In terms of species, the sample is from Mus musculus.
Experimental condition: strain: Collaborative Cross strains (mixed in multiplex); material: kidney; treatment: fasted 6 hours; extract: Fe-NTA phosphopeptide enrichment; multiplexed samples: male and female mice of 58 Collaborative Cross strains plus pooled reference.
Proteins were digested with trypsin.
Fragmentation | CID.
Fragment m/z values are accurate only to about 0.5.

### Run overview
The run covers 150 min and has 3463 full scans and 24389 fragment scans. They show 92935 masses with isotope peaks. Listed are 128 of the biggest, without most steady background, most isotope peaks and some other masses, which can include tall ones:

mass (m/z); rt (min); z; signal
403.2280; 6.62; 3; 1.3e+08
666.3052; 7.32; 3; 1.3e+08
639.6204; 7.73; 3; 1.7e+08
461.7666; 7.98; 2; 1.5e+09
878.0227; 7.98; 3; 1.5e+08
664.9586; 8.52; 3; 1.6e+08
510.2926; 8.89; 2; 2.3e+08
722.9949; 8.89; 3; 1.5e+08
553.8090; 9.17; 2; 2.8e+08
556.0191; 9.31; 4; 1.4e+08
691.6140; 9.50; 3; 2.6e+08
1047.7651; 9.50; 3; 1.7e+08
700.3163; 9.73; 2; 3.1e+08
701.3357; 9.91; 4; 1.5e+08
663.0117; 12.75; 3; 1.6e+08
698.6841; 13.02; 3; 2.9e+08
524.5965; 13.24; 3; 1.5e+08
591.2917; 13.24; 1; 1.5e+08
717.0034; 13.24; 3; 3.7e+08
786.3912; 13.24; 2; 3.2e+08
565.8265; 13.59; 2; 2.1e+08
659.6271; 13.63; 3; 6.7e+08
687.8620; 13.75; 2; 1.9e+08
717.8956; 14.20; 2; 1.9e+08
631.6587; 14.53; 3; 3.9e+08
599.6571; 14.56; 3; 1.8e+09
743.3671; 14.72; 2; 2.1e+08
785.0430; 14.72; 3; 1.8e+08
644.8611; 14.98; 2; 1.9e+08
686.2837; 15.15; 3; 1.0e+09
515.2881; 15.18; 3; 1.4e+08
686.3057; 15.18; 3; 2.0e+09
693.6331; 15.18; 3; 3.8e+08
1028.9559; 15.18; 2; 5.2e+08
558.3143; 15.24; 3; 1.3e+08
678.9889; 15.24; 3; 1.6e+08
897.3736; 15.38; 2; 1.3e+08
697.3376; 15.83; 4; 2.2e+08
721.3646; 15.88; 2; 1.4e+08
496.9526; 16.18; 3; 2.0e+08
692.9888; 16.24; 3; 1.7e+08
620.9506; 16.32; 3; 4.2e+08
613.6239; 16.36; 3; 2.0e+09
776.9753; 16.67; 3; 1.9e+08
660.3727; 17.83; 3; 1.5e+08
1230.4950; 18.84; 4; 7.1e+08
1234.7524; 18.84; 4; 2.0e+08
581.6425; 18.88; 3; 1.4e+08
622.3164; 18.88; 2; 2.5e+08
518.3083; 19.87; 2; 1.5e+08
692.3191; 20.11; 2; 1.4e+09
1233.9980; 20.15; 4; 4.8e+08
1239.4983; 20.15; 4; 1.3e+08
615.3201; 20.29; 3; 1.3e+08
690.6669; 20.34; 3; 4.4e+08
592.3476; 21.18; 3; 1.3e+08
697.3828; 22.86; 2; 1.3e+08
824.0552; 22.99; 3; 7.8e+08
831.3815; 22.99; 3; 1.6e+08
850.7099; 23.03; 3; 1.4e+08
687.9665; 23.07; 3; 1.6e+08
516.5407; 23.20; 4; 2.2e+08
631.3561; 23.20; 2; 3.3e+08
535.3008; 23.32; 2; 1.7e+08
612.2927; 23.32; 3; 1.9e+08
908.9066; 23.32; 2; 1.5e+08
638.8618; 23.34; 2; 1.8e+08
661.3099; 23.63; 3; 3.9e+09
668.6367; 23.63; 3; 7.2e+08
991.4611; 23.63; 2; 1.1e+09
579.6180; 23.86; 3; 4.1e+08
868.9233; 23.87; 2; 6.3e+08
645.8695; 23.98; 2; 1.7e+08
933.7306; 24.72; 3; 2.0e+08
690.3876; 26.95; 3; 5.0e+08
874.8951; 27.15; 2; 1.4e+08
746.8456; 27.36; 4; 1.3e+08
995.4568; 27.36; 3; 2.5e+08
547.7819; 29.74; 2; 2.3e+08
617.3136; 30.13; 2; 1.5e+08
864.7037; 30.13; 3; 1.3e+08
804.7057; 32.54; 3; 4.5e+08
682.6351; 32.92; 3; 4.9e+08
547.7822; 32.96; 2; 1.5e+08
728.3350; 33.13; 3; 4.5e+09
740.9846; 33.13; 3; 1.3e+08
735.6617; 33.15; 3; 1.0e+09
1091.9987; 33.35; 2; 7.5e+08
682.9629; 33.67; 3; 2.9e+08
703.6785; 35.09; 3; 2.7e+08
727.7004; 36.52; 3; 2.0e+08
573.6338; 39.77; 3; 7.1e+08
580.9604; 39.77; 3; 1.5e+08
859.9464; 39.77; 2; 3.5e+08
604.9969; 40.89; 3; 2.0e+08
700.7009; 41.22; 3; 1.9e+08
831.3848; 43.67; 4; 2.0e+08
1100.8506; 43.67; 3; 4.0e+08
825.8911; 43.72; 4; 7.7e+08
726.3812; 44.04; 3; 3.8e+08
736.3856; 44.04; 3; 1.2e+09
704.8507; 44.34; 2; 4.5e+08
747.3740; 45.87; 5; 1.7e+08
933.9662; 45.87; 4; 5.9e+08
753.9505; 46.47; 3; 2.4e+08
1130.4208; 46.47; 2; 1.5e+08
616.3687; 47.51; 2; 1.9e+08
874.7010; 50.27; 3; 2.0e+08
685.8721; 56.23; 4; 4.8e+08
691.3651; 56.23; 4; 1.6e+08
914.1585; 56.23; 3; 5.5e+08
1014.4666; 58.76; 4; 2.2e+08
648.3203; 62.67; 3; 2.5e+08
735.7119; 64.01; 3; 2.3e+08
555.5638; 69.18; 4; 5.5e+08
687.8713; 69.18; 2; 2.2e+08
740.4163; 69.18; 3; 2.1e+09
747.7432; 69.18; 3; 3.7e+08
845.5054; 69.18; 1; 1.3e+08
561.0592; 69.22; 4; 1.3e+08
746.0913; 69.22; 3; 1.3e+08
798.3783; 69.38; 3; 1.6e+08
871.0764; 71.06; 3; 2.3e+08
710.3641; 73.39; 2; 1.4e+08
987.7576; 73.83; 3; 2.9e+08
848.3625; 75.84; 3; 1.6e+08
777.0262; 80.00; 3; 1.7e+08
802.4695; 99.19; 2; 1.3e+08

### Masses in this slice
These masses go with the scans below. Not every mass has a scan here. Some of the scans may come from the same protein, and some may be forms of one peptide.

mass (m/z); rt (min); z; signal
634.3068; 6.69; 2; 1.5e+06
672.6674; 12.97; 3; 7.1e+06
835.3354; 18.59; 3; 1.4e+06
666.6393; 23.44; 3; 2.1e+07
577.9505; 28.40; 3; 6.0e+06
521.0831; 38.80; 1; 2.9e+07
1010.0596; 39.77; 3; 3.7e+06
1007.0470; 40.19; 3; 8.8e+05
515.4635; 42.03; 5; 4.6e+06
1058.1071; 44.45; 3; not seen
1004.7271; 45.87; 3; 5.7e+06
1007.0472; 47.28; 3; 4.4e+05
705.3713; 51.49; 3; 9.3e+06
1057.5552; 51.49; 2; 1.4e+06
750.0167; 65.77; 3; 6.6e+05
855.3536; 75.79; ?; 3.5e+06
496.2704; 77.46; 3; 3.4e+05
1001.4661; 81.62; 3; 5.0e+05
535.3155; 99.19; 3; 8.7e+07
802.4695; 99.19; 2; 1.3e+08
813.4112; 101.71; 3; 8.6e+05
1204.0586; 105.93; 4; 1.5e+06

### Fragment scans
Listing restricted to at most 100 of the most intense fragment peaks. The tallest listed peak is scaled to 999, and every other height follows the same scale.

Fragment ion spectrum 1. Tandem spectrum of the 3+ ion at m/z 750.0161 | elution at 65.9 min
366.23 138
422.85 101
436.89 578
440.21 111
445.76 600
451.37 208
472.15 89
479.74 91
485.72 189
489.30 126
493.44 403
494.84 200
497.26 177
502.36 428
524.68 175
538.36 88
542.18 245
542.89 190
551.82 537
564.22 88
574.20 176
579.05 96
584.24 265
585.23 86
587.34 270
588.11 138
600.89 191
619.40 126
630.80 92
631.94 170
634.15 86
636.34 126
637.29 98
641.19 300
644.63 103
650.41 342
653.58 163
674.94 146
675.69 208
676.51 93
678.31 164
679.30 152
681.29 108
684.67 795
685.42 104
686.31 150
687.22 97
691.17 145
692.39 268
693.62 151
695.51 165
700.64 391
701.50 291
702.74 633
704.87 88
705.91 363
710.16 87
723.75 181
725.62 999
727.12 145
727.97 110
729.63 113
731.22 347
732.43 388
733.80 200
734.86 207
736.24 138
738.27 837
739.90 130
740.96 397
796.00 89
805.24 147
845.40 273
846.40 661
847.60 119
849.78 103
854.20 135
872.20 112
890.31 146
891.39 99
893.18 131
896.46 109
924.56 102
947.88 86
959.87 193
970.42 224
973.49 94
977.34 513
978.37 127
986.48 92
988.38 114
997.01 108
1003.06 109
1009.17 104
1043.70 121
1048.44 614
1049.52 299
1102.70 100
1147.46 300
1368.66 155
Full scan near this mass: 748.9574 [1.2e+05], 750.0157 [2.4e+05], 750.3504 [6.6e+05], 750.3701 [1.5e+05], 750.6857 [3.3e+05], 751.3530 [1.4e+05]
Fragment matches: y4 440.21, y5 +G 497.26, y6 +S 584.24, y7 +F 731.22, y7^2+ 366.23, y8 +D 846.40, y9 +M 977.34, y9^2+ 489.30, y10 +A 1048.44, y10^2+ 524.68, y11 +V 1147.46, y11^2+ 574.20, y12^2+ +L 630.80, y13^2+ +T 681.29, y14^2+ +N 738.27, y15^2+ +D 796.00, b1 +[+304.2071]-S[+79.9663] 472.15, b6 988.38, b9^2+ +LVA 636.34, b15^2+ 973.49, b16^2+ +A 1009.17, b15-98^2+ 924.56, b16-98^2+ 959.87, y6 M+1 585.23, y8 M+1 847.60, y9 M+1 978.37, y10 M+1 1049.52
Rank 1: [+304.2071]-S[+79.9663]VSDNTLVAMDFSGHAGR
Chance of being right: 0.65
Other possibilities: [+304.2071]-SVS[+79.9663]DNTLVAMDFSGHAGR, probability 0.30
Same sequence; the site is what is uncertain.
Protein: Growth factor receptor-bound protein 7 (Grb7, Q03160)

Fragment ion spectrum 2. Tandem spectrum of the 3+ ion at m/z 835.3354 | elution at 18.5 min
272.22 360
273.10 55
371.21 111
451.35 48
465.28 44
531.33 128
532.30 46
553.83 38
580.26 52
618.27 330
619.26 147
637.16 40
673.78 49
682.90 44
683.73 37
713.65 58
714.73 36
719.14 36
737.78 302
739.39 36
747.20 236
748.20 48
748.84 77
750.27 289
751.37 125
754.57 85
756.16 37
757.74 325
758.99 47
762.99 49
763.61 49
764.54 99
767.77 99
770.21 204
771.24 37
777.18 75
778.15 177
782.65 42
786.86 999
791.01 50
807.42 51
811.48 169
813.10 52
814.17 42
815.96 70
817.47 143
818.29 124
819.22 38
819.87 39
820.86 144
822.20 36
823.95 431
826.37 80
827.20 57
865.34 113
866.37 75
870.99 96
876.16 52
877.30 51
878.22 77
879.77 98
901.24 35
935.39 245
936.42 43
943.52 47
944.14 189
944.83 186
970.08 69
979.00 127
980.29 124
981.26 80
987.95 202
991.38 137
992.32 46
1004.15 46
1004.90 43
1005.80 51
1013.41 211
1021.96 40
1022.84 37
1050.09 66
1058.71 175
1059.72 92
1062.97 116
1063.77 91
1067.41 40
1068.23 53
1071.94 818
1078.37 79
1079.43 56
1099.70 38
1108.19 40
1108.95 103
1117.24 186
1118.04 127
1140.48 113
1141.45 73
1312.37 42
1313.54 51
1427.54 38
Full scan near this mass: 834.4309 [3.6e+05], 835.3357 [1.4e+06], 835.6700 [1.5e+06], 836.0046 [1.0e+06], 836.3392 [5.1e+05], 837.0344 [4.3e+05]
Fragment matches: y2 +PR 272.22, y3 +V 371.21, y4 +C[+57.0215] 531.33, y5 +S 618.27, y6 +E 747.20, y8 +DE 991.38, y9 +S 1078.37, y12^2+ +GDN 682.90, y13^2+ +C[+57.0215] 762.99, b1 +[+304.2071]-C[+57.0215] 465.28, b2 +D 580.26, b3 +G 637.16, b4 +I 750.27, b5 +D 865.34, b6 +D 980.29, b7 +C[+57.0215] 1140.48, b9 +GD 1312.37, b11^2+ +NS 757.74, b13^2+ +DE 879.77, b14^2+ +E 944.14, b16^2+ +SC[+57.0215] 1067.41, b17^2+ +V 1117.24, y14-18^2+ 811.48, y4 M+1 532.30, y6 M+1 748.20, b4 M+1 751.37, b5 M+1 866.37, b6 M+1 981.26, y8 M+1 992.32, y9 M+1 1079.43, b7 M+1 1141.45
Rank 1: [+304.2071]-C[+57.0215]DGIDDC[+57.0215]GDNSDEESC[+57.0215]VPR
Chance of being right: 0.99
Protein: Low-density lipoprotein receptor-related protein 2 (Lrp2, A2ARV4)

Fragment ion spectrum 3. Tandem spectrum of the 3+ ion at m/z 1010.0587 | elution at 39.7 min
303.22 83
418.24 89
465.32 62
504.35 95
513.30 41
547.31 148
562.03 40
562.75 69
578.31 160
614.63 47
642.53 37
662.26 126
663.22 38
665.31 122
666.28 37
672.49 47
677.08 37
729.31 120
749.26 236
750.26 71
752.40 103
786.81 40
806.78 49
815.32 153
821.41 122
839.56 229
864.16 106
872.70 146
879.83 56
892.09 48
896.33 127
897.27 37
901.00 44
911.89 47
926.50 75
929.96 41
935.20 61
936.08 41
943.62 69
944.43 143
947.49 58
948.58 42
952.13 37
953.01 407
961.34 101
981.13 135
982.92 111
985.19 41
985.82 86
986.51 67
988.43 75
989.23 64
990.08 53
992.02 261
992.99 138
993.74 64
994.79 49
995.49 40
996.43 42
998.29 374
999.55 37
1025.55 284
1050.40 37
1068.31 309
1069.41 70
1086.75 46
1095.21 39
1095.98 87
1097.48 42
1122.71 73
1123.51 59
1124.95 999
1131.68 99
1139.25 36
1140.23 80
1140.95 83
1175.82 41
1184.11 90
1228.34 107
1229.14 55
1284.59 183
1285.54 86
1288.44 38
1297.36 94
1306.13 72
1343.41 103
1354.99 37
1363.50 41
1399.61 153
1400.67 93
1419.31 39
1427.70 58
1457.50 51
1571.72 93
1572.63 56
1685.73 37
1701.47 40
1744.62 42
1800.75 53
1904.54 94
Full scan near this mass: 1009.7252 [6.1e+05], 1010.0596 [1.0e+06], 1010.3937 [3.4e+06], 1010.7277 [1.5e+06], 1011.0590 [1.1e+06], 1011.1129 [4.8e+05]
Fragment matches: y2 +QR 303.22, y3 +D 418.24, y4 +E 547.31, y5 +D 662.26, y6 +S 749.26, y7 +M[+15.9949] 896.33, y9 +GD 1068.31, y10 +C[+57.0215] 1228.34, y11 +D 1343.41, y12 +N 1457.50, y12^2+ 729.31, y14^2+ +GD 815.32, y15 +D 1744.62, y15^2+ 872.70, y16 +C[+57.0215] 1904.54, y16^2+ 953.01, b1 +[+304.2071]-C[+57.0215] 465.32, b2 +I 578.31, b3 +S 665.31, b4 +S 752.40, b5 +S 839.56, b6 +W 1025.55, b8 +VC[+57.0215] 1284.59, b9 +D 1399.61, b11 +GD 1571.72, b12 +N 1685.73, b13 +D 1800.75, b13^2+ 901.00, b14^2+ +C[+57.0215] 981.13, b18^2+ 1184.11, b20^2+ +DE 1306.13, b21^2+ +D 1363.50, b22^2+ +Q 1427.70, y9-18 1050.40, b5-18 821.41, b17-18^2+ 1131.68, b3 M+1 666.28, y6 M+1 750.26, y7 M+1 897.27, y9 M+1 1069.41, b8 M+1 1285.54, b9 M+1 1400.67
Rank 1: [+304.2071]-C[+57.0215]ISSSWVC[+57.0215]DGDNDC[+57.0215]GDM[+15.9949]SDEDQR
Chance of being right: 0.99
Protein: Low-density lipoprotein receptor-related protein 2 (Lrp2, A2ARV4)

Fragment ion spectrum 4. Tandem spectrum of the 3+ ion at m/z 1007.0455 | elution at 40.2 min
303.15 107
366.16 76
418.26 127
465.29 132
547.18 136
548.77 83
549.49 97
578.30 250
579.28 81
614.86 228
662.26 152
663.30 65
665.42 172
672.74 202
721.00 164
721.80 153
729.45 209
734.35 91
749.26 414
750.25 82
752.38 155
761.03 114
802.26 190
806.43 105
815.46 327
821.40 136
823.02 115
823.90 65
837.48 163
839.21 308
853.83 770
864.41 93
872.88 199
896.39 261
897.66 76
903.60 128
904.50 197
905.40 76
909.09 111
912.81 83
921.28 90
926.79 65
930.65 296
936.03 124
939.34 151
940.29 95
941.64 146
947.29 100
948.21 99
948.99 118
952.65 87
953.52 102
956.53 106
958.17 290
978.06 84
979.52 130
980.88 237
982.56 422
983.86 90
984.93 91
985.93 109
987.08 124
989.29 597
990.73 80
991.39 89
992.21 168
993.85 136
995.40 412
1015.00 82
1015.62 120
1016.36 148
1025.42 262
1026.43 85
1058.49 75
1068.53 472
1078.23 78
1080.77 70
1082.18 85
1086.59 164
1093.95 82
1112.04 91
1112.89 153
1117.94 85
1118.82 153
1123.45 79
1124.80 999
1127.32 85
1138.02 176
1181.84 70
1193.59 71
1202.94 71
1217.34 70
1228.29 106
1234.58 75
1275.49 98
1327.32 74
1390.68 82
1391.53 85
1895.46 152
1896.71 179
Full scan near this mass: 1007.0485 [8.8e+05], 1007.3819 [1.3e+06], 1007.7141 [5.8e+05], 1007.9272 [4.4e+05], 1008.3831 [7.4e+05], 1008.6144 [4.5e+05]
Compared with scan 3, this peptide measures about 9.04 Da lighter. The peaks in common include that scan's y5, y6, y7, y9, y10, y12^2+, y14^2+ and y15^2+. Moved by the same mass: scan 3's b8 to 1275.49, b9 to 1390.68, y16 to 1895.46.
Fragment matches: y2 +QR 303.15, y3 +D 418.26, y4 +E 547.18, y5 +D 662.26, y6 +S 749.26, y7 +M[+15.9949] 896.39, y9 +GD 1068.53, y10 +C[+57.0215] 1228.29, y10^2+ 614.86, y12^2+ +ND 729.45, y14^2+ +GD 815.46, y15^2+ +D 872.88, y16 +C[+47.9847] 1895.46, b1 +[+304.2071]-C[+57.0215] 465.29, b2 +I 578.30, b3 +S 665.42, b4 +S 752.38, b6 +SW 1025.42, b7 +V 1124.80, b8 +C[+47.9847] 1275.49, b9 +D 1390.68, y14-18^2+ 806.43, b4-18 734.35, b5-18 821.40, b12^2+ or b5 839.21, y17-18^2+ or y17-17^2+ 989.29, b2 M+1 579.28, y5 M+1 663.30, y6 M+1 750.25, b6 M+1 1026.43, b9 M+1 1391.53
Rank 1: [+304.2071]-C[+57.0215]ISSSWVC[+47.9847]DGDNDC[+57.0215]GDM[+15.9949]SDEDQR
Chance of being right: 0.90
Protein: Low-density lipoprotein receptor-related protein 2 (Lrp2, A2ARV4)

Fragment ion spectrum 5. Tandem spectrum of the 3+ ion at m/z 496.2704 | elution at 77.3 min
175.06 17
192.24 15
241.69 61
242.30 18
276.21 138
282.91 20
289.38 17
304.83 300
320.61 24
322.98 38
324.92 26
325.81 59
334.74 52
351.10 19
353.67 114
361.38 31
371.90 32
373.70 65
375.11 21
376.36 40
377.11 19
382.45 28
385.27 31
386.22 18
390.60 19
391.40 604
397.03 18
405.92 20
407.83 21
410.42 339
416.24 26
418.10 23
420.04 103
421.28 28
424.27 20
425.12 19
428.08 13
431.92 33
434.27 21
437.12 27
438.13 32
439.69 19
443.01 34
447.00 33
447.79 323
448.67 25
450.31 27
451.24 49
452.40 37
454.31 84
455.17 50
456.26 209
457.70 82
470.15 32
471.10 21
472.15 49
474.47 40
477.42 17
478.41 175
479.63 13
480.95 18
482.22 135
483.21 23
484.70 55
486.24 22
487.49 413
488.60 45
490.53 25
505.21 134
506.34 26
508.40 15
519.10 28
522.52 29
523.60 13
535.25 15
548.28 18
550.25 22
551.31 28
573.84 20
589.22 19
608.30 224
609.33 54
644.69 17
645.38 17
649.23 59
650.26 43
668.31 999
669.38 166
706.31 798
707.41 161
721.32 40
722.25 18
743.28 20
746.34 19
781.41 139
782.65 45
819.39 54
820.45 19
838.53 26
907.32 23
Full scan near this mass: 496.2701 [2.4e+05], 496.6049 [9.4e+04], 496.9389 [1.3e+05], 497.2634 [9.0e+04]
Fragment matches: y3 +PLR 385.27, y4 +P 482.22, y5 +S[+79.9663] 649.23, y6 +G 706.31, y6^2+ 353.67, y7 +L 819.39, y7^2+ 410.42, b2 +[+304.2071]-LS 505.21, b3 +Y 668.31, b4 +L 781.41, b4^2+ 391.40, b5 +G 838.53, b5^2+ 420.04, y5-98^2+ 276.21, y6-98^2+ 304.83, y7-98 721.32, y9-98^2+ 486.24, b6-98^2+ 454.31, y6-98 or b9-98^2+ 608.30, y4 M+1 483.21, b2 M+1 506.34, b3 M+1 669.38, y6 M+1 707.41, y7-98 M+1 722.25
Rank 1: [+304.2071]-LSYLGS[+79.9663]PPLR
Chance of being right: 0.99
Protein: Growth factor receptor-bound protein 7 (Grb7, Q03160)

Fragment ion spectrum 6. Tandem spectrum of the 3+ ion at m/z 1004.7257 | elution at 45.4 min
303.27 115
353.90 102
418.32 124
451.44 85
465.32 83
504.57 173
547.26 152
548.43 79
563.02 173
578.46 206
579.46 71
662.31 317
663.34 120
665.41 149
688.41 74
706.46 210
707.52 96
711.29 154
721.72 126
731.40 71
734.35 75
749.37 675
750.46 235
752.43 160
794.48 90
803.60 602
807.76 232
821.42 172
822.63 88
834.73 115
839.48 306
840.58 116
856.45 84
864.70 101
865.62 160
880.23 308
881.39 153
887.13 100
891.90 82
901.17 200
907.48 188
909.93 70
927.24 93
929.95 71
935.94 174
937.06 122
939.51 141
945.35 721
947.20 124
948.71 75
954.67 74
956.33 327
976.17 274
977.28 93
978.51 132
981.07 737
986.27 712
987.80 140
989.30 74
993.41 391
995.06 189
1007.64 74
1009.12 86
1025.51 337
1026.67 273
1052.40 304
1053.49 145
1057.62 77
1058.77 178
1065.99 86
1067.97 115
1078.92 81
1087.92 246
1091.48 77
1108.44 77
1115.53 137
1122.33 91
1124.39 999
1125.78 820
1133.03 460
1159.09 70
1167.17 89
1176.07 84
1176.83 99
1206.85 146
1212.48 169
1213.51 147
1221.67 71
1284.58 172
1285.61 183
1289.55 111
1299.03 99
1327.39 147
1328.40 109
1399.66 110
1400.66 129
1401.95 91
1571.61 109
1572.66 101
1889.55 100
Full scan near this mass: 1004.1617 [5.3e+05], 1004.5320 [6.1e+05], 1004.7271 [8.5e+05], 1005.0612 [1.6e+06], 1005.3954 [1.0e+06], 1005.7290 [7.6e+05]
Against scan 3, the neutral mass is about 16.00 Da lighter. The peaks in common include scan 3's b11, b13^2+, b14^2+, y2, y3, y4, y5 and y6. Shifted by that mass, divided by the ion's charge: scan 3's b18^2+ to 1176.07, y7 to 880.23, y9 to 1052.40, y10 to 1212.48, y11 to 1327.39.
Fragment matches: y2 +QR 303.27, y3 +D 418.32, y4 +E 547.26, y5 +D 662.31, y6 +S 749.37, y7 +M 880.23, y9 +GD 1052.40, y10 +C[+57.0215] 1212.48, y11 +D 1327.39, y12^2+ +N 721.72, y14^2+ +GD 807.76, y15^2+ +D 864.70, b1 +[+304.2071]-C[+57.0215] 465.32, b2 +I 578.46, b3 +S 665.41, b4 +S 752.43, b5 +S 839.48, b6 +W 1025.51, b7 +V 1124.39, b8 +C[+57.0215] 1284.58, b9 +D 1399.66, b11 +GD 1571.61, b13^2+ +ND 901.17, b14^2+ +C[+57.0215] 981.07, b18^2+ 1176.07, y6-18 731.40, y16-18^2+ 935.94, b4-18 734.35, b5-18 821.42, b6-18 1007.64, b13-18^2+ 891.90, b18-18^2+ 1167.17, b2 M+1 579.46, y5 M+1 663.34, y6 M+1 750.46, b5 M+1 840.58, y7 M+1 881.39, b6 M+1 1026.67, y9 M+1 1053.49, y10 M+1 1213.51, y11 M+1 1328.40, b11 M+1 1572.66
Rank 1: [+304.2071]-C[+57.0215]ISSSWVC[+57.0215]DGDNDC[+57.0215]GDMSDEDQR
Chance of being right: 0.99
Protein: Low-density lipoprotein receptor-related protein 2 (Lrp2, A2ARV4)

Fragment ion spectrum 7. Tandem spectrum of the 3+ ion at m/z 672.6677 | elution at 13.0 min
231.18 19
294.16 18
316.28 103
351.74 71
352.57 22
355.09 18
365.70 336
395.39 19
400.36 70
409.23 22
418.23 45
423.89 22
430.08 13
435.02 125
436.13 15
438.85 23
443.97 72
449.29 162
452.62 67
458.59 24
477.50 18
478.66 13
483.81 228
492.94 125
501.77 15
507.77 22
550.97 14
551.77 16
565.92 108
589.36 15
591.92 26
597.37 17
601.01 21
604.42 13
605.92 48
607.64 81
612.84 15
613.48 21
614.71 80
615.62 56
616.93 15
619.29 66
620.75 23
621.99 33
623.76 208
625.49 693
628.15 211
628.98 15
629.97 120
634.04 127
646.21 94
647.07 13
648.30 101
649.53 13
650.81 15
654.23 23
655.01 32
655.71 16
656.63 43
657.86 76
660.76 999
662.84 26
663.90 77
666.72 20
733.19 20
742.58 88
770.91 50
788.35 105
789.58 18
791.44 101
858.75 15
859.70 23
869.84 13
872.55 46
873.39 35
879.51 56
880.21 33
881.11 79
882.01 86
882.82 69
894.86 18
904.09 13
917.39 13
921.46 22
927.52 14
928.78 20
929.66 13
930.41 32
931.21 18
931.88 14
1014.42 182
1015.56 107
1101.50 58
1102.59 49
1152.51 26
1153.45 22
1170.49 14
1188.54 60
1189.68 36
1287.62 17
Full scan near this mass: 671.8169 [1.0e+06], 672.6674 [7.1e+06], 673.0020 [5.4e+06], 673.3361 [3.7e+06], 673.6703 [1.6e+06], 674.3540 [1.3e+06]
Fragment matches: y3 +PYR 435.02, y6 +QPQ 788.35, y8 +PE 1014.42, y8^2+ 507.77, y9 +S 1101.50, y10 +S 1188.54, b8^2+ 614.71, b11^2+ +QPQ 791.44, b13^2+ +PY 921.46, y3-17 418.23, b3-98^2+ 316.28, b5-98^2+ 409.23, b5-18^2+ 449.29, b6-98^2+ 452.62, b8-98^2+ 565.92, b9-98^2+ 629.97, b11-98^2+ 742.58, b13-98^2+ 872.55, y3 M+1 436.13, y8 M+1 1015.56, y9 M+1 1102.59, y10 M+1 1189.68
Rank 1: [+304.2071]-RTS[+79.9663]VSSPEQPQPYR
Chance of being right: 0.75
Other possibilities: [+304.2071]-RT[+79.9663]SVSSPEQPQPYR, probability 0.25
Same sequence; the site is what is uncertain.
Protein: DENN domain-containing protein 1A (Dennd1a, Q8K382)

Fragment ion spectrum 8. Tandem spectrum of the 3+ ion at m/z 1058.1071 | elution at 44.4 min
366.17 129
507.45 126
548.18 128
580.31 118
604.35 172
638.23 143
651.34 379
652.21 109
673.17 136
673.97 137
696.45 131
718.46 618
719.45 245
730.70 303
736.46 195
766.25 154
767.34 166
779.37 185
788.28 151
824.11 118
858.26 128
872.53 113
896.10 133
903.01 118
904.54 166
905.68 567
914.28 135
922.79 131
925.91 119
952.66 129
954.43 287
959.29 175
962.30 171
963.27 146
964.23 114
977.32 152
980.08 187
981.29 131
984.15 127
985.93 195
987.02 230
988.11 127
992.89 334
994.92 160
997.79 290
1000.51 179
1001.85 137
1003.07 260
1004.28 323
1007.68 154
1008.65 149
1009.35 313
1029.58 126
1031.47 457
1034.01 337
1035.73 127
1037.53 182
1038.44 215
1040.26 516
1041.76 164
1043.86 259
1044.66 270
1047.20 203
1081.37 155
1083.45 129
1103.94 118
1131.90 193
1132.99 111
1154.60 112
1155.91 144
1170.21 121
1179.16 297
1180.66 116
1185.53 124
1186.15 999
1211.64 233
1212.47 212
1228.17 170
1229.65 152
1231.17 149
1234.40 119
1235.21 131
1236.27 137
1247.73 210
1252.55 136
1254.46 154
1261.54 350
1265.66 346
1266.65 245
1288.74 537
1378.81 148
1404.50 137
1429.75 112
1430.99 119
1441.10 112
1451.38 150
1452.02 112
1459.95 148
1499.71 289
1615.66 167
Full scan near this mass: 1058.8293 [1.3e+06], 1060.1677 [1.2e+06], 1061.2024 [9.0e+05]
Fragment matches: none made
Rank 1: none found

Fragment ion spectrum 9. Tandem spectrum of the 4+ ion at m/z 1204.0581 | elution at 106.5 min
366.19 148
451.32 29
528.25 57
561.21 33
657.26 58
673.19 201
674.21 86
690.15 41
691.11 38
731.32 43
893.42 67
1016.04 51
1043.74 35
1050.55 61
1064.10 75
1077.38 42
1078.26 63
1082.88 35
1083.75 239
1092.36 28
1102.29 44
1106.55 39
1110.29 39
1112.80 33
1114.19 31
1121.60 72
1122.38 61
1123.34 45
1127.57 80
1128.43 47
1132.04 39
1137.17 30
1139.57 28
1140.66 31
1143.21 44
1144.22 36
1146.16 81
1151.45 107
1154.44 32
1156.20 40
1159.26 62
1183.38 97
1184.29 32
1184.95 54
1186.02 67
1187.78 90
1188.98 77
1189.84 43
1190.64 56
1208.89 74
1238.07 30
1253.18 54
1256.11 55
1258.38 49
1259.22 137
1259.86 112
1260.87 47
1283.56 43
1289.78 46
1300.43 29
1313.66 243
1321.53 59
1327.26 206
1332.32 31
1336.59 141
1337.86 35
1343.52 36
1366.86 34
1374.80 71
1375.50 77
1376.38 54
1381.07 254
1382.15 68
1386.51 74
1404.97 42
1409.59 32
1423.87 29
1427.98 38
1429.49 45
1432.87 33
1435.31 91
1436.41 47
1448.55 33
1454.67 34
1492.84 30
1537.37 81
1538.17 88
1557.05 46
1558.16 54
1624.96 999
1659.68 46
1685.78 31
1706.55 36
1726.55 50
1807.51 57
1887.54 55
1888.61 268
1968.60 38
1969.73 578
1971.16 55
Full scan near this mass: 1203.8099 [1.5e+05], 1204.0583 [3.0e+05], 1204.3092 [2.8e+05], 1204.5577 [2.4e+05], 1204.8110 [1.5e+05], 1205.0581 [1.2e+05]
Fragment matches: none made
Rank 1: none found

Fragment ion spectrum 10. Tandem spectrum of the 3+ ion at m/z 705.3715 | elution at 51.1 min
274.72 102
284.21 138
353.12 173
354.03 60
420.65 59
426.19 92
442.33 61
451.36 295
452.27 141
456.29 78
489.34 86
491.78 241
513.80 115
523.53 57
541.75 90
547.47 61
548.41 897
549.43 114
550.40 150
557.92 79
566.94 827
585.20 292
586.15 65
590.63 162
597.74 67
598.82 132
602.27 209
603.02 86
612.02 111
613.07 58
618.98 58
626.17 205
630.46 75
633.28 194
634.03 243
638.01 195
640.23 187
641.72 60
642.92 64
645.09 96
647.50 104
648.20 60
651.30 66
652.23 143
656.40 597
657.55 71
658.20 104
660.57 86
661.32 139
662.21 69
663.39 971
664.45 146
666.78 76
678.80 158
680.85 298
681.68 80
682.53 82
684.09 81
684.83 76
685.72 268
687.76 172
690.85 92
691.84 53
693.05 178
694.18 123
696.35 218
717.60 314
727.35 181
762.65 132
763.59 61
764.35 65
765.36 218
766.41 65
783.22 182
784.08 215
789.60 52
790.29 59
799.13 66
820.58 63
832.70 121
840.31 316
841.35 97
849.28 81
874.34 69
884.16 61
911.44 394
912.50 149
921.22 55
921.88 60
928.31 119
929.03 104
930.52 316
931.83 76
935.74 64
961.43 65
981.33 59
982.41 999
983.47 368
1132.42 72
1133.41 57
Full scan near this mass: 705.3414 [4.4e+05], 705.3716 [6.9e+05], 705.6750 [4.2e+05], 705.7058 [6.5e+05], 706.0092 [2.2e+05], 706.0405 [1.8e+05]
Fragment matches: y1 +K[+304.2071] 451.36, y2 +P 548.41, y2^2+ 274.72, y3 +D 663.39, y4 +V 762.65, y8^2+ 566.94, y9^2+ +A 602.27, y10^2+ +A 638.01, b3 +[+304.2071]-SS[+79.9663]P 656.40, b4 +A 727.35, b5 +L 840.31, b6 +A 911.44, b7 +A 982.41, b9^2+ +PD 597.74, b10^2+ +A 633.28, b13^2+ +SVD 784.08, b14^2+ +P 832.70, b12-18^2+ 717.60, b7^2+ or b8-98^2+ 491.78, y2 M+1 549.43, b3 M+1 657.55, y3 M+1 664.45, y4 M+1 763.59, b5 M+1 841.35, b6 M+1 912.50, b7 M+1 983.47
Rank 1: [+304.2071]-SS[+79.9663]PALAAPDASVDPK[+304.2071]
Chance of being right: 0.90
Other possibilities: [+304.2071]-S[+79.9663]SPALAAPDASVDPK[+304.2071], probability 0.05
Same sequence; the site is what is uncertain.
Protein: AT-rich interactive domain-containing protein 1B (Arid1b, E9Q4N7)

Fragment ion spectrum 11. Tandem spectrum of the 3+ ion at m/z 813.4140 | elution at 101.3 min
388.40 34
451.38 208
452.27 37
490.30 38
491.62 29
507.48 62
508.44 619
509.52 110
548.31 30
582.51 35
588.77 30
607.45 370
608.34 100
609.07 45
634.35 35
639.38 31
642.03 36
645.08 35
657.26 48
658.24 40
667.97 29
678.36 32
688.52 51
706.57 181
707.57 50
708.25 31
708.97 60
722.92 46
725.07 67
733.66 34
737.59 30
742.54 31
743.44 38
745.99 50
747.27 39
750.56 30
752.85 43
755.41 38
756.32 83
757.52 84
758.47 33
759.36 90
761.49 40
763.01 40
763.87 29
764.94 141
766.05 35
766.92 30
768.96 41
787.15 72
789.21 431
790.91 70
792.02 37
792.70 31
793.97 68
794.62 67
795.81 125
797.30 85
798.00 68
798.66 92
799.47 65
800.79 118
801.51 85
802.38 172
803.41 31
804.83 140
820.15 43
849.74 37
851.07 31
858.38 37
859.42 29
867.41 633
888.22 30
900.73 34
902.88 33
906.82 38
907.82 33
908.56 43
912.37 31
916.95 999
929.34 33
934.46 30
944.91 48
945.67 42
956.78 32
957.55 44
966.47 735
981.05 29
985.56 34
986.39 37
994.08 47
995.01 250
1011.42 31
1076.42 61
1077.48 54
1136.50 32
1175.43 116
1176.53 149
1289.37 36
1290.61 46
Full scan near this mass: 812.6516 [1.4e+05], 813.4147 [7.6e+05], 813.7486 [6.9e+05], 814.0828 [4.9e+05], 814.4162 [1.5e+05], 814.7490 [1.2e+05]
Fragment matches: y1 +K[+304.2071] 451.38, y2 +G 508.44, y3 +V 607.45, y4 +V 706.57, y12^2+ 804.83, b4 759.36, b7 +ADM 1076.42, b8 +V 1175.43, y4-18 688.52, a5 802.38, b12-18^2+ or y5-18 801.51, y1 M+1 452.27, y2 M+1 509.52, y3 M+1 608.34, y4 M+1 707.57
Rank 1: [+304.2071]-SAT[+79.9663]DADMVNSGWLVVGK[+304.2071]
Chance of being right: 0.60
Other possibilities: [+304.2071]-S[+79.9663]ATDADMVNSGWLVVGK[+304.2071], probability 0.35
Same sequence; the site is what is uncertain.
Protein: Golgi-specific brefeldin A-resistance guanine nucleotide exchange factor 1 (Gbf1, Q6DFZ1)

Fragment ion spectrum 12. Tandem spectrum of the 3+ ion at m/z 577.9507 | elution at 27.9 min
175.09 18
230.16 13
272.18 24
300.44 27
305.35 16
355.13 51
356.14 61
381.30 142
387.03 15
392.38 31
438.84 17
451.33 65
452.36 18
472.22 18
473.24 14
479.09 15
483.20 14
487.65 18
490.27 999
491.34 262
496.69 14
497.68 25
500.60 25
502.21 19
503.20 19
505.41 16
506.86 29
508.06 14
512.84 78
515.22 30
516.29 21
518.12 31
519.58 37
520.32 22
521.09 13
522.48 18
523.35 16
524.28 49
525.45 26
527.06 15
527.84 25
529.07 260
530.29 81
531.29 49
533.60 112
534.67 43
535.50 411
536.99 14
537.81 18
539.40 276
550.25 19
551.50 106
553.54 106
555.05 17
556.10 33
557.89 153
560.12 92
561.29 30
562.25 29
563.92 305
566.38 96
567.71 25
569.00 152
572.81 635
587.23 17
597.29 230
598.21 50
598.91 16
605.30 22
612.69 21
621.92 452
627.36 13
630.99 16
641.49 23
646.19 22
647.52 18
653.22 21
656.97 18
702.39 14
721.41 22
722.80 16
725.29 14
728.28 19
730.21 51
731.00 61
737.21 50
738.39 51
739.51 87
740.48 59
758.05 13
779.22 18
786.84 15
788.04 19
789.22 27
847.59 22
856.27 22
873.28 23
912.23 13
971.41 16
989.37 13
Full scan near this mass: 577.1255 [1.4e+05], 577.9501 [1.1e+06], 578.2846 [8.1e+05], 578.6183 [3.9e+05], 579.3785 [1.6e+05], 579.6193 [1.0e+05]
Fragment matches: y4 490.27, y5 +D 605.30, y6^2+ +R 381.30, b1 +[+304.2071]-S 392.38, b3 +SS[+79.9663] 646.19, b5 +PL 856.27, b7^2+ +DR 563.92, b7-98^2+ 515.22, b8-98^2+ 572.81, a2 451.33, y4 M+1 491.34
Rank 1: [+304.2071]-SSS[+79.9663]PLDRDPAFR
Chance of being right: 0.90
Other possibilities: [+304.2071]-SS[+79.9663]SPLDRDPAFR, probability 0.05
Same sequence; the site is what is uncertain.
Protein: Syntaxin-binding protein 4 (Stxbp4, Q9WV89)

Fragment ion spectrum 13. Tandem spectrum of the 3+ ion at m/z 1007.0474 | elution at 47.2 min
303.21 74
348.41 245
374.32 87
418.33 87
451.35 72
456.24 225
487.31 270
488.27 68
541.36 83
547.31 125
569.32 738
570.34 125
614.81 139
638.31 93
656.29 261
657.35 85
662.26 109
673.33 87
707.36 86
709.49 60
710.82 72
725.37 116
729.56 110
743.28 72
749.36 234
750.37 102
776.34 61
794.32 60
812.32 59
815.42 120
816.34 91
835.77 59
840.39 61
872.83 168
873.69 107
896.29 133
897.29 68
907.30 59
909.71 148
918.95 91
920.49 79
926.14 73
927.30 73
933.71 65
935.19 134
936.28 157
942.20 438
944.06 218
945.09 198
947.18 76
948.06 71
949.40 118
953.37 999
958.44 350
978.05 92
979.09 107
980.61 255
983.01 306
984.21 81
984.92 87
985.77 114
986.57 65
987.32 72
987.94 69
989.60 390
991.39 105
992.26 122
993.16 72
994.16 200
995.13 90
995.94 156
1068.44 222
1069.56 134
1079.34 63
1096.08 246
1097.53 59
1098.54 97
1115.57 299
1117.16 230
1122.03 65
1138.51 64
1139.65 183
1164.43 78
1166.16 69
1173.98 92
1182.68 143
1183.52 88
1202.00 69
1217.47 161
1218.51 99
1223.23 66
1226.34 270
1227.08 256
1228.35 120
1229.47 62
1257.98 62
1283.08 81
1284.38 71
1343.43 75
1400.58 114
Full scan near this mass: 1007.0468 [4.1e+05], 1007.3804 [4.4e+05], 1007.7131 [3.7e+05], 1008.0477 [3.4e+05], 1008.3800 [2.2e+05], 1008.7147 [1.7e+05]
The same precursor as scan 4, but 7 min later. A modification may sit on another residue here, which would move the fragments between the two sites. Recurring here: scan 4's y5, y6, y9, y10, y10^2+, y12^2+, y14^2+ and y15^2+.
Fragment matches: y2 +QR 303.21, y3 +D 418.33, y4 +E 547.31, y5 +D 662.26, y6 +S 749.36, y9 +GDM[+15.9949] 1068.44, y10 +C[+57.0215] 1228.35, y10^2+ 614.81, y11 +D 1343.43, y12^2+ +N 729.56, y14^2+ +GD 815.42, y15^2+ +D 872.83, y20^2+ 1182.68, b1 +[+304.2071]-C[+47.9847] 456.24, b2 +I 569.32, b3 +S 656.29, b4 +S 743.28, b7 +SWV 1115.57, b4-18 725.37, b5-18 812.32, b7-18 1097.53, b15-18^2+ 995.94, a2 541.36, b3-18 or b8^2+ 638.31, y7 or b13^2+ 896.29, b2 M+1 570.34, b3 M+1 657.35, y6 M+1 750.37, y9 M+1 1069.56, y10 M+1 1229.47
Rank 1: [+304.2071]-C[+47.9847]ISSSWVC[+57.0215]DGDNDC[+57.0215]GDM[+15.9949]SDEDQR
Chance of being right: 0.90
Protein: Low-density lipoprotein receptor-related protein 2 (Lrp2, A2ARV4)

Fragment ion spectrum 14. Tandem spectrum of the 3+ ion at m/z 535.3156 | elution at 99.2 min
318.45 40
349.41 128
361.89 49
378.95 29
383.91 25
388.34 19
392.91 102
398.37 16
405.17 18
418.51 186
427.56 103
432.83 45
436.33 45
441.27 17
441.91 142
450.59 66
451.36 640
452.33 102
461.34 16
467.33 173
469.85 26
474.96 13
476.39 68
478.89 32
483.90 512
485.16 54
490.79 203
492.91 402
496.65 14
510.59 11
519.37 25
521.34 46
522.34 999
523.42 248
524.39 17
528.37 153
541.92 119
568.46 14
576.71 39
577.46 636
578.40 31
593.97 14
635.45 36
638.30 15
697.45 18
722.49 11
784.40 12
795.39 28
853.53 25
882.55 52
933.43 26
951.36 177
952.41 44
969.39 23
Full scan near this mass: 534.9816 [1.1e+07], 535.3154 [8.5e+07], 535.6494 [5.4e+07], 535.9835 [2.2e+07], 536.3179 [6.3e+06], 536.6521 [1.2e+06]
Fragment matches: y1 +K[+304.2071] 451.36, y2 +A 522.34, y3 +L 635.45, y3^2+ 318.45, y4 +S 722.49, y4^2+ 361.89, b1 +[+304.2071]-L 418.51, b4 +PS[+79.9663]L 795.39, b5 +S 882.55, b5^2+ 441.91, b6 +S 969.39, b7^2+ +L 541.92, b8^2+ +A 577.46, b4-98 697.45, b4-98^2+ 349.41, b5-98^2+ 392.91, b5-18^2+ 432.83, b6-98^2+ 436.33, b6-18^2+ 476.39, b7-98^2+ 492.91, b8-98^2+ 528.37, y1 M+1 452.33, y2 M+1 523.42
Rank 1: [+304.2071]-LPS[+79.9663]LSSLAK[+304.2071]
Chance of being right: 0.99
Protein: Low-density lipoprotein receptor-related protein 2 (Lrp2, A2ARV4)

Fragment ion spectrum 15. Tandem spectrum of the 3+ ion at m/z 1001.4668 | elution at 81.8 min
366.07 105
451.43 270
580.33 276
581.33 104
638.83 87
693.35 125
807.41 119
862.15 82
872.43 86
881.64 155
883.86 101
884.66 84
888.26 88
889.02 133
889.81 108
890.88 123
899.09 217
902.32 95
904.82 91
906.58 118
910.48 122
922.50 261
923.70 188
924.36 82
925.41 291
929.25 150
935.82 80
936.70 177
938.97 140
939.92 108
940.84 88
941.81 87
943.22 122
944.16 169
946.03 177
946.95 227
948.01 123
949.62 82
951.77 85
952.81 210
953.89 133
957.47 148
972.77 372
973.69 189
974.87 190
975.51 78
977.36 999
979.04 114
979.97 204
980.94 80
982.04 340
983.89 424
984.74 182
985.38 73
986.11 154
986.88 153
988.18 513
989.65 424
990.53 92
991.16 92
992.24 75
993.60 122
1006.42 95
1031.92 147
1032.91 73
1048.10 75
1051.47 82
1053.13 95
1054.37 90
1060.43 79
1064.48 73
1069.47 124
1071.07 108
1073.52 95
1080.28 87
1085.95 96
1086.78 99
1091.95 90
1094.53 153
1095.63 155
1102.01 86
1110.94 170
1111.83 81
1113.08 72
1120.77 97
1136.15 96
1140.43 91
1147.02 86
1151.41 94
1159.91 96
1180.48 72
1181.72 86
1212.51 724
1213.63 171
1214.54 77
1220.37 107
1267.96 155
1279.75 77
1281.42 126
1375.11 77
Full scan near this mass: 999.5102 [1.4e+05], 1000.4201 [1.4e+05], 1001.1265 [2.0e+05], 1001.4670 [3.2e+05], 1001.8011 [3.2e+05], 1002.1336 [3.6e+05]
Fragment matches: y1 +K[+304.2071] 451.43, y2 +E 580.33, y3 +L 693.35, y4 +N 807.41, y5 +D 922.50, y6 +A 993.60, y7 +T 1094.53, y13^2+ 902.32, b18^2+ 1212.51, y6-18 975.51, y2 M+1 581.33
Rank 1: [+304.2071]-YAWTDEEEDANS[+79.9663]LTADNLEK[+304.2071]
Chance of being right: 0.50
Other possibilities: [+304.2071]-YAWT[+79.9663]DEEEDANSLTADNLEK[+304.2071], probability 0.20; [+304.2071]-Y[+79.9663]AWTDEEEDANSLTADNLEK[+304.2071], probability 0.10; [+304.2071]-YAWTDEEEDANSLT[+79.9663]ADNLEK[+304.2071], probability 0.05
Same sequence; the site is what is uncertain.
Protein: Centrosomal protein of 131 kDa (Cep131, Q62036)

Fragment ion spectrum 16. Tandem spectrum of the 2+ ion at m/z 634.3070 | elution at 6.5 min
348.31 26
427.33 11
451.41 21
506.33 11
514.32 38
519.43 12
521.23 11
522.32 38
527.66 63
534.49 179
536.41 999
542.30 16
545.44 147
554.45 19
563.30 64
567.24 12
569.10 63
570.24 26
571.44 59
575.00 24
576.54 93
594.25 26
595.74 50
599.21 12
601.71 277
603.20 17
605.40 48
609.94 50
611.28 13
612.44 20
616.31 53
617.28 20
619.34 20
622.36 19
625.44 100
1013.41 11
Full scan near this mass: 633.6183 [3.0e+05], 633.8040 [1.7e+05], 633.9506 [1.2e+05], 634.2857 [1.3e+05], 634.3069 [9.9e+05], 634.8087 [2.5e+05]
Fragment matches: none made
Rank 1: not identified

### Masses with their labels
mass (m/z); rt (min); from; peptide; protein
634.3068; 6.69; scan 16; unknown; -
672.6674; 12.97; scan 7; [+304.2071]-RTS[+79.9663]VSSPEQPQPYR (site uncertain); Dennd1a
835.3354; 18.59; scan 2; [+304.2071]-C[+57.0215]DGIDDC[+57.0215]GDNSDEESC[+57.0215]VPR; Lrp2
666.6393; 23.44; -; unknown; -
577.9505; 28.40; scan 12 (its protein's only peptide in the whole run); [+304.2071]-SSS[+79.9663]PLDRDPAFR (site uncertain); Stxbp4 (rests on one peptide)
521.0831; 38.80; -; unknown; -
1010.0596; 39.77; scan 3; [+304.2071]-C[+57.0215]ISSSWVC[+57.0215]DGDNDC[+57.0215]GDM[+15.9949]SDEDQR; Lrp2
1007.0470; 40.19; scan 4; [+304.2071]-C[+57.0215]ISSSWVC[+47.9847]DGDNDC[+57.0215]GDM[+15.9949]SDEDQR; Lrp2
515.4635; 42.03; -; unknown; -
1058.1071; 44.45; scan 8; unknown; -
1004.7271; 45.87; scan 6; [+304.2071]-C[+57.0215]ISSSWVC[+57.0215]DGDNDC[+57.0215]GDMSDEDQR; Lrp2
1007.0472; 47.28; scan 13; [+304.2071]-C[+47.9847]ISSSWVC[+57.0215]DGDNDC[+57.0215]GDM[+15.9949]SDEDQR; Lrp2
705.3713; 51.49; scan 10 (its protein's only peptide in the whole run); [+304.2071]-SS[+79.9663]PALAAPDASVDPK[+304.2071] (site uncertain); Arid1b (rests on one peptide)
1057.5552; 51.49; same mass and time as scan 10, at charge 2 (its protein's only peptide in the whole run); [+304.2071]-SS[+79.9663]PALAAPDASVDPK[+304.2071] (site uncertain); Arid1b (rests on one peptide)
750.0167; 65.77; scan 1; [+304.2071]-S[+79.9663]VSDNTLVAMDFSGHAGR (site uncertain); Grb7
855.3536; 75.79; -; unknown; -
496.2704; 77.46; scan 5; [+304.2071]-LSYLGS[+79.9663]PPLR; Grb7
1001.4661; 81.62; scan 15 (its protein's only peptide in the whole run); [+304.2071]-YAWTDEEEDANS[+79.9663]LTADNLEK[+304.2071] (site uncertain); Cep131 (rests on one peptide)
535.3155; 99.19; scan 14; [+304.2071]-LPS[+79.9663]LSSLAK[+304.2071]; Lrp2
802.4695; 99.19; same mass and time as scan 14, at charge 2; [+304.2071]-LPS[+79.9663]LSSLAK[+304.2071]; Lrp2
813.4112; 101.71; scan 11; [+304.2071]-SAT[+79.9663]DADMVNSGWLVVGK[+304.2071] (site uncertain); Gbf1
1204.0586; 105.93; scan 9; unknown; -

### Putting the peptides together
- Scans 1 and 5: 2 peptides of Growth factor receptor-bound protein 7 (Grb7, Q03160). These scans cover residues 359-386 of its 535 residues.
- Scans 2, 3, 4, 6, 13 and 14: 3 peptides of Low-density lipoprotein receptor-related protein 2 (Lrp2, A2ARV4). These scans cover residues 2920-2942, 3741-3759 and 4462-4470 of its 4660 residues.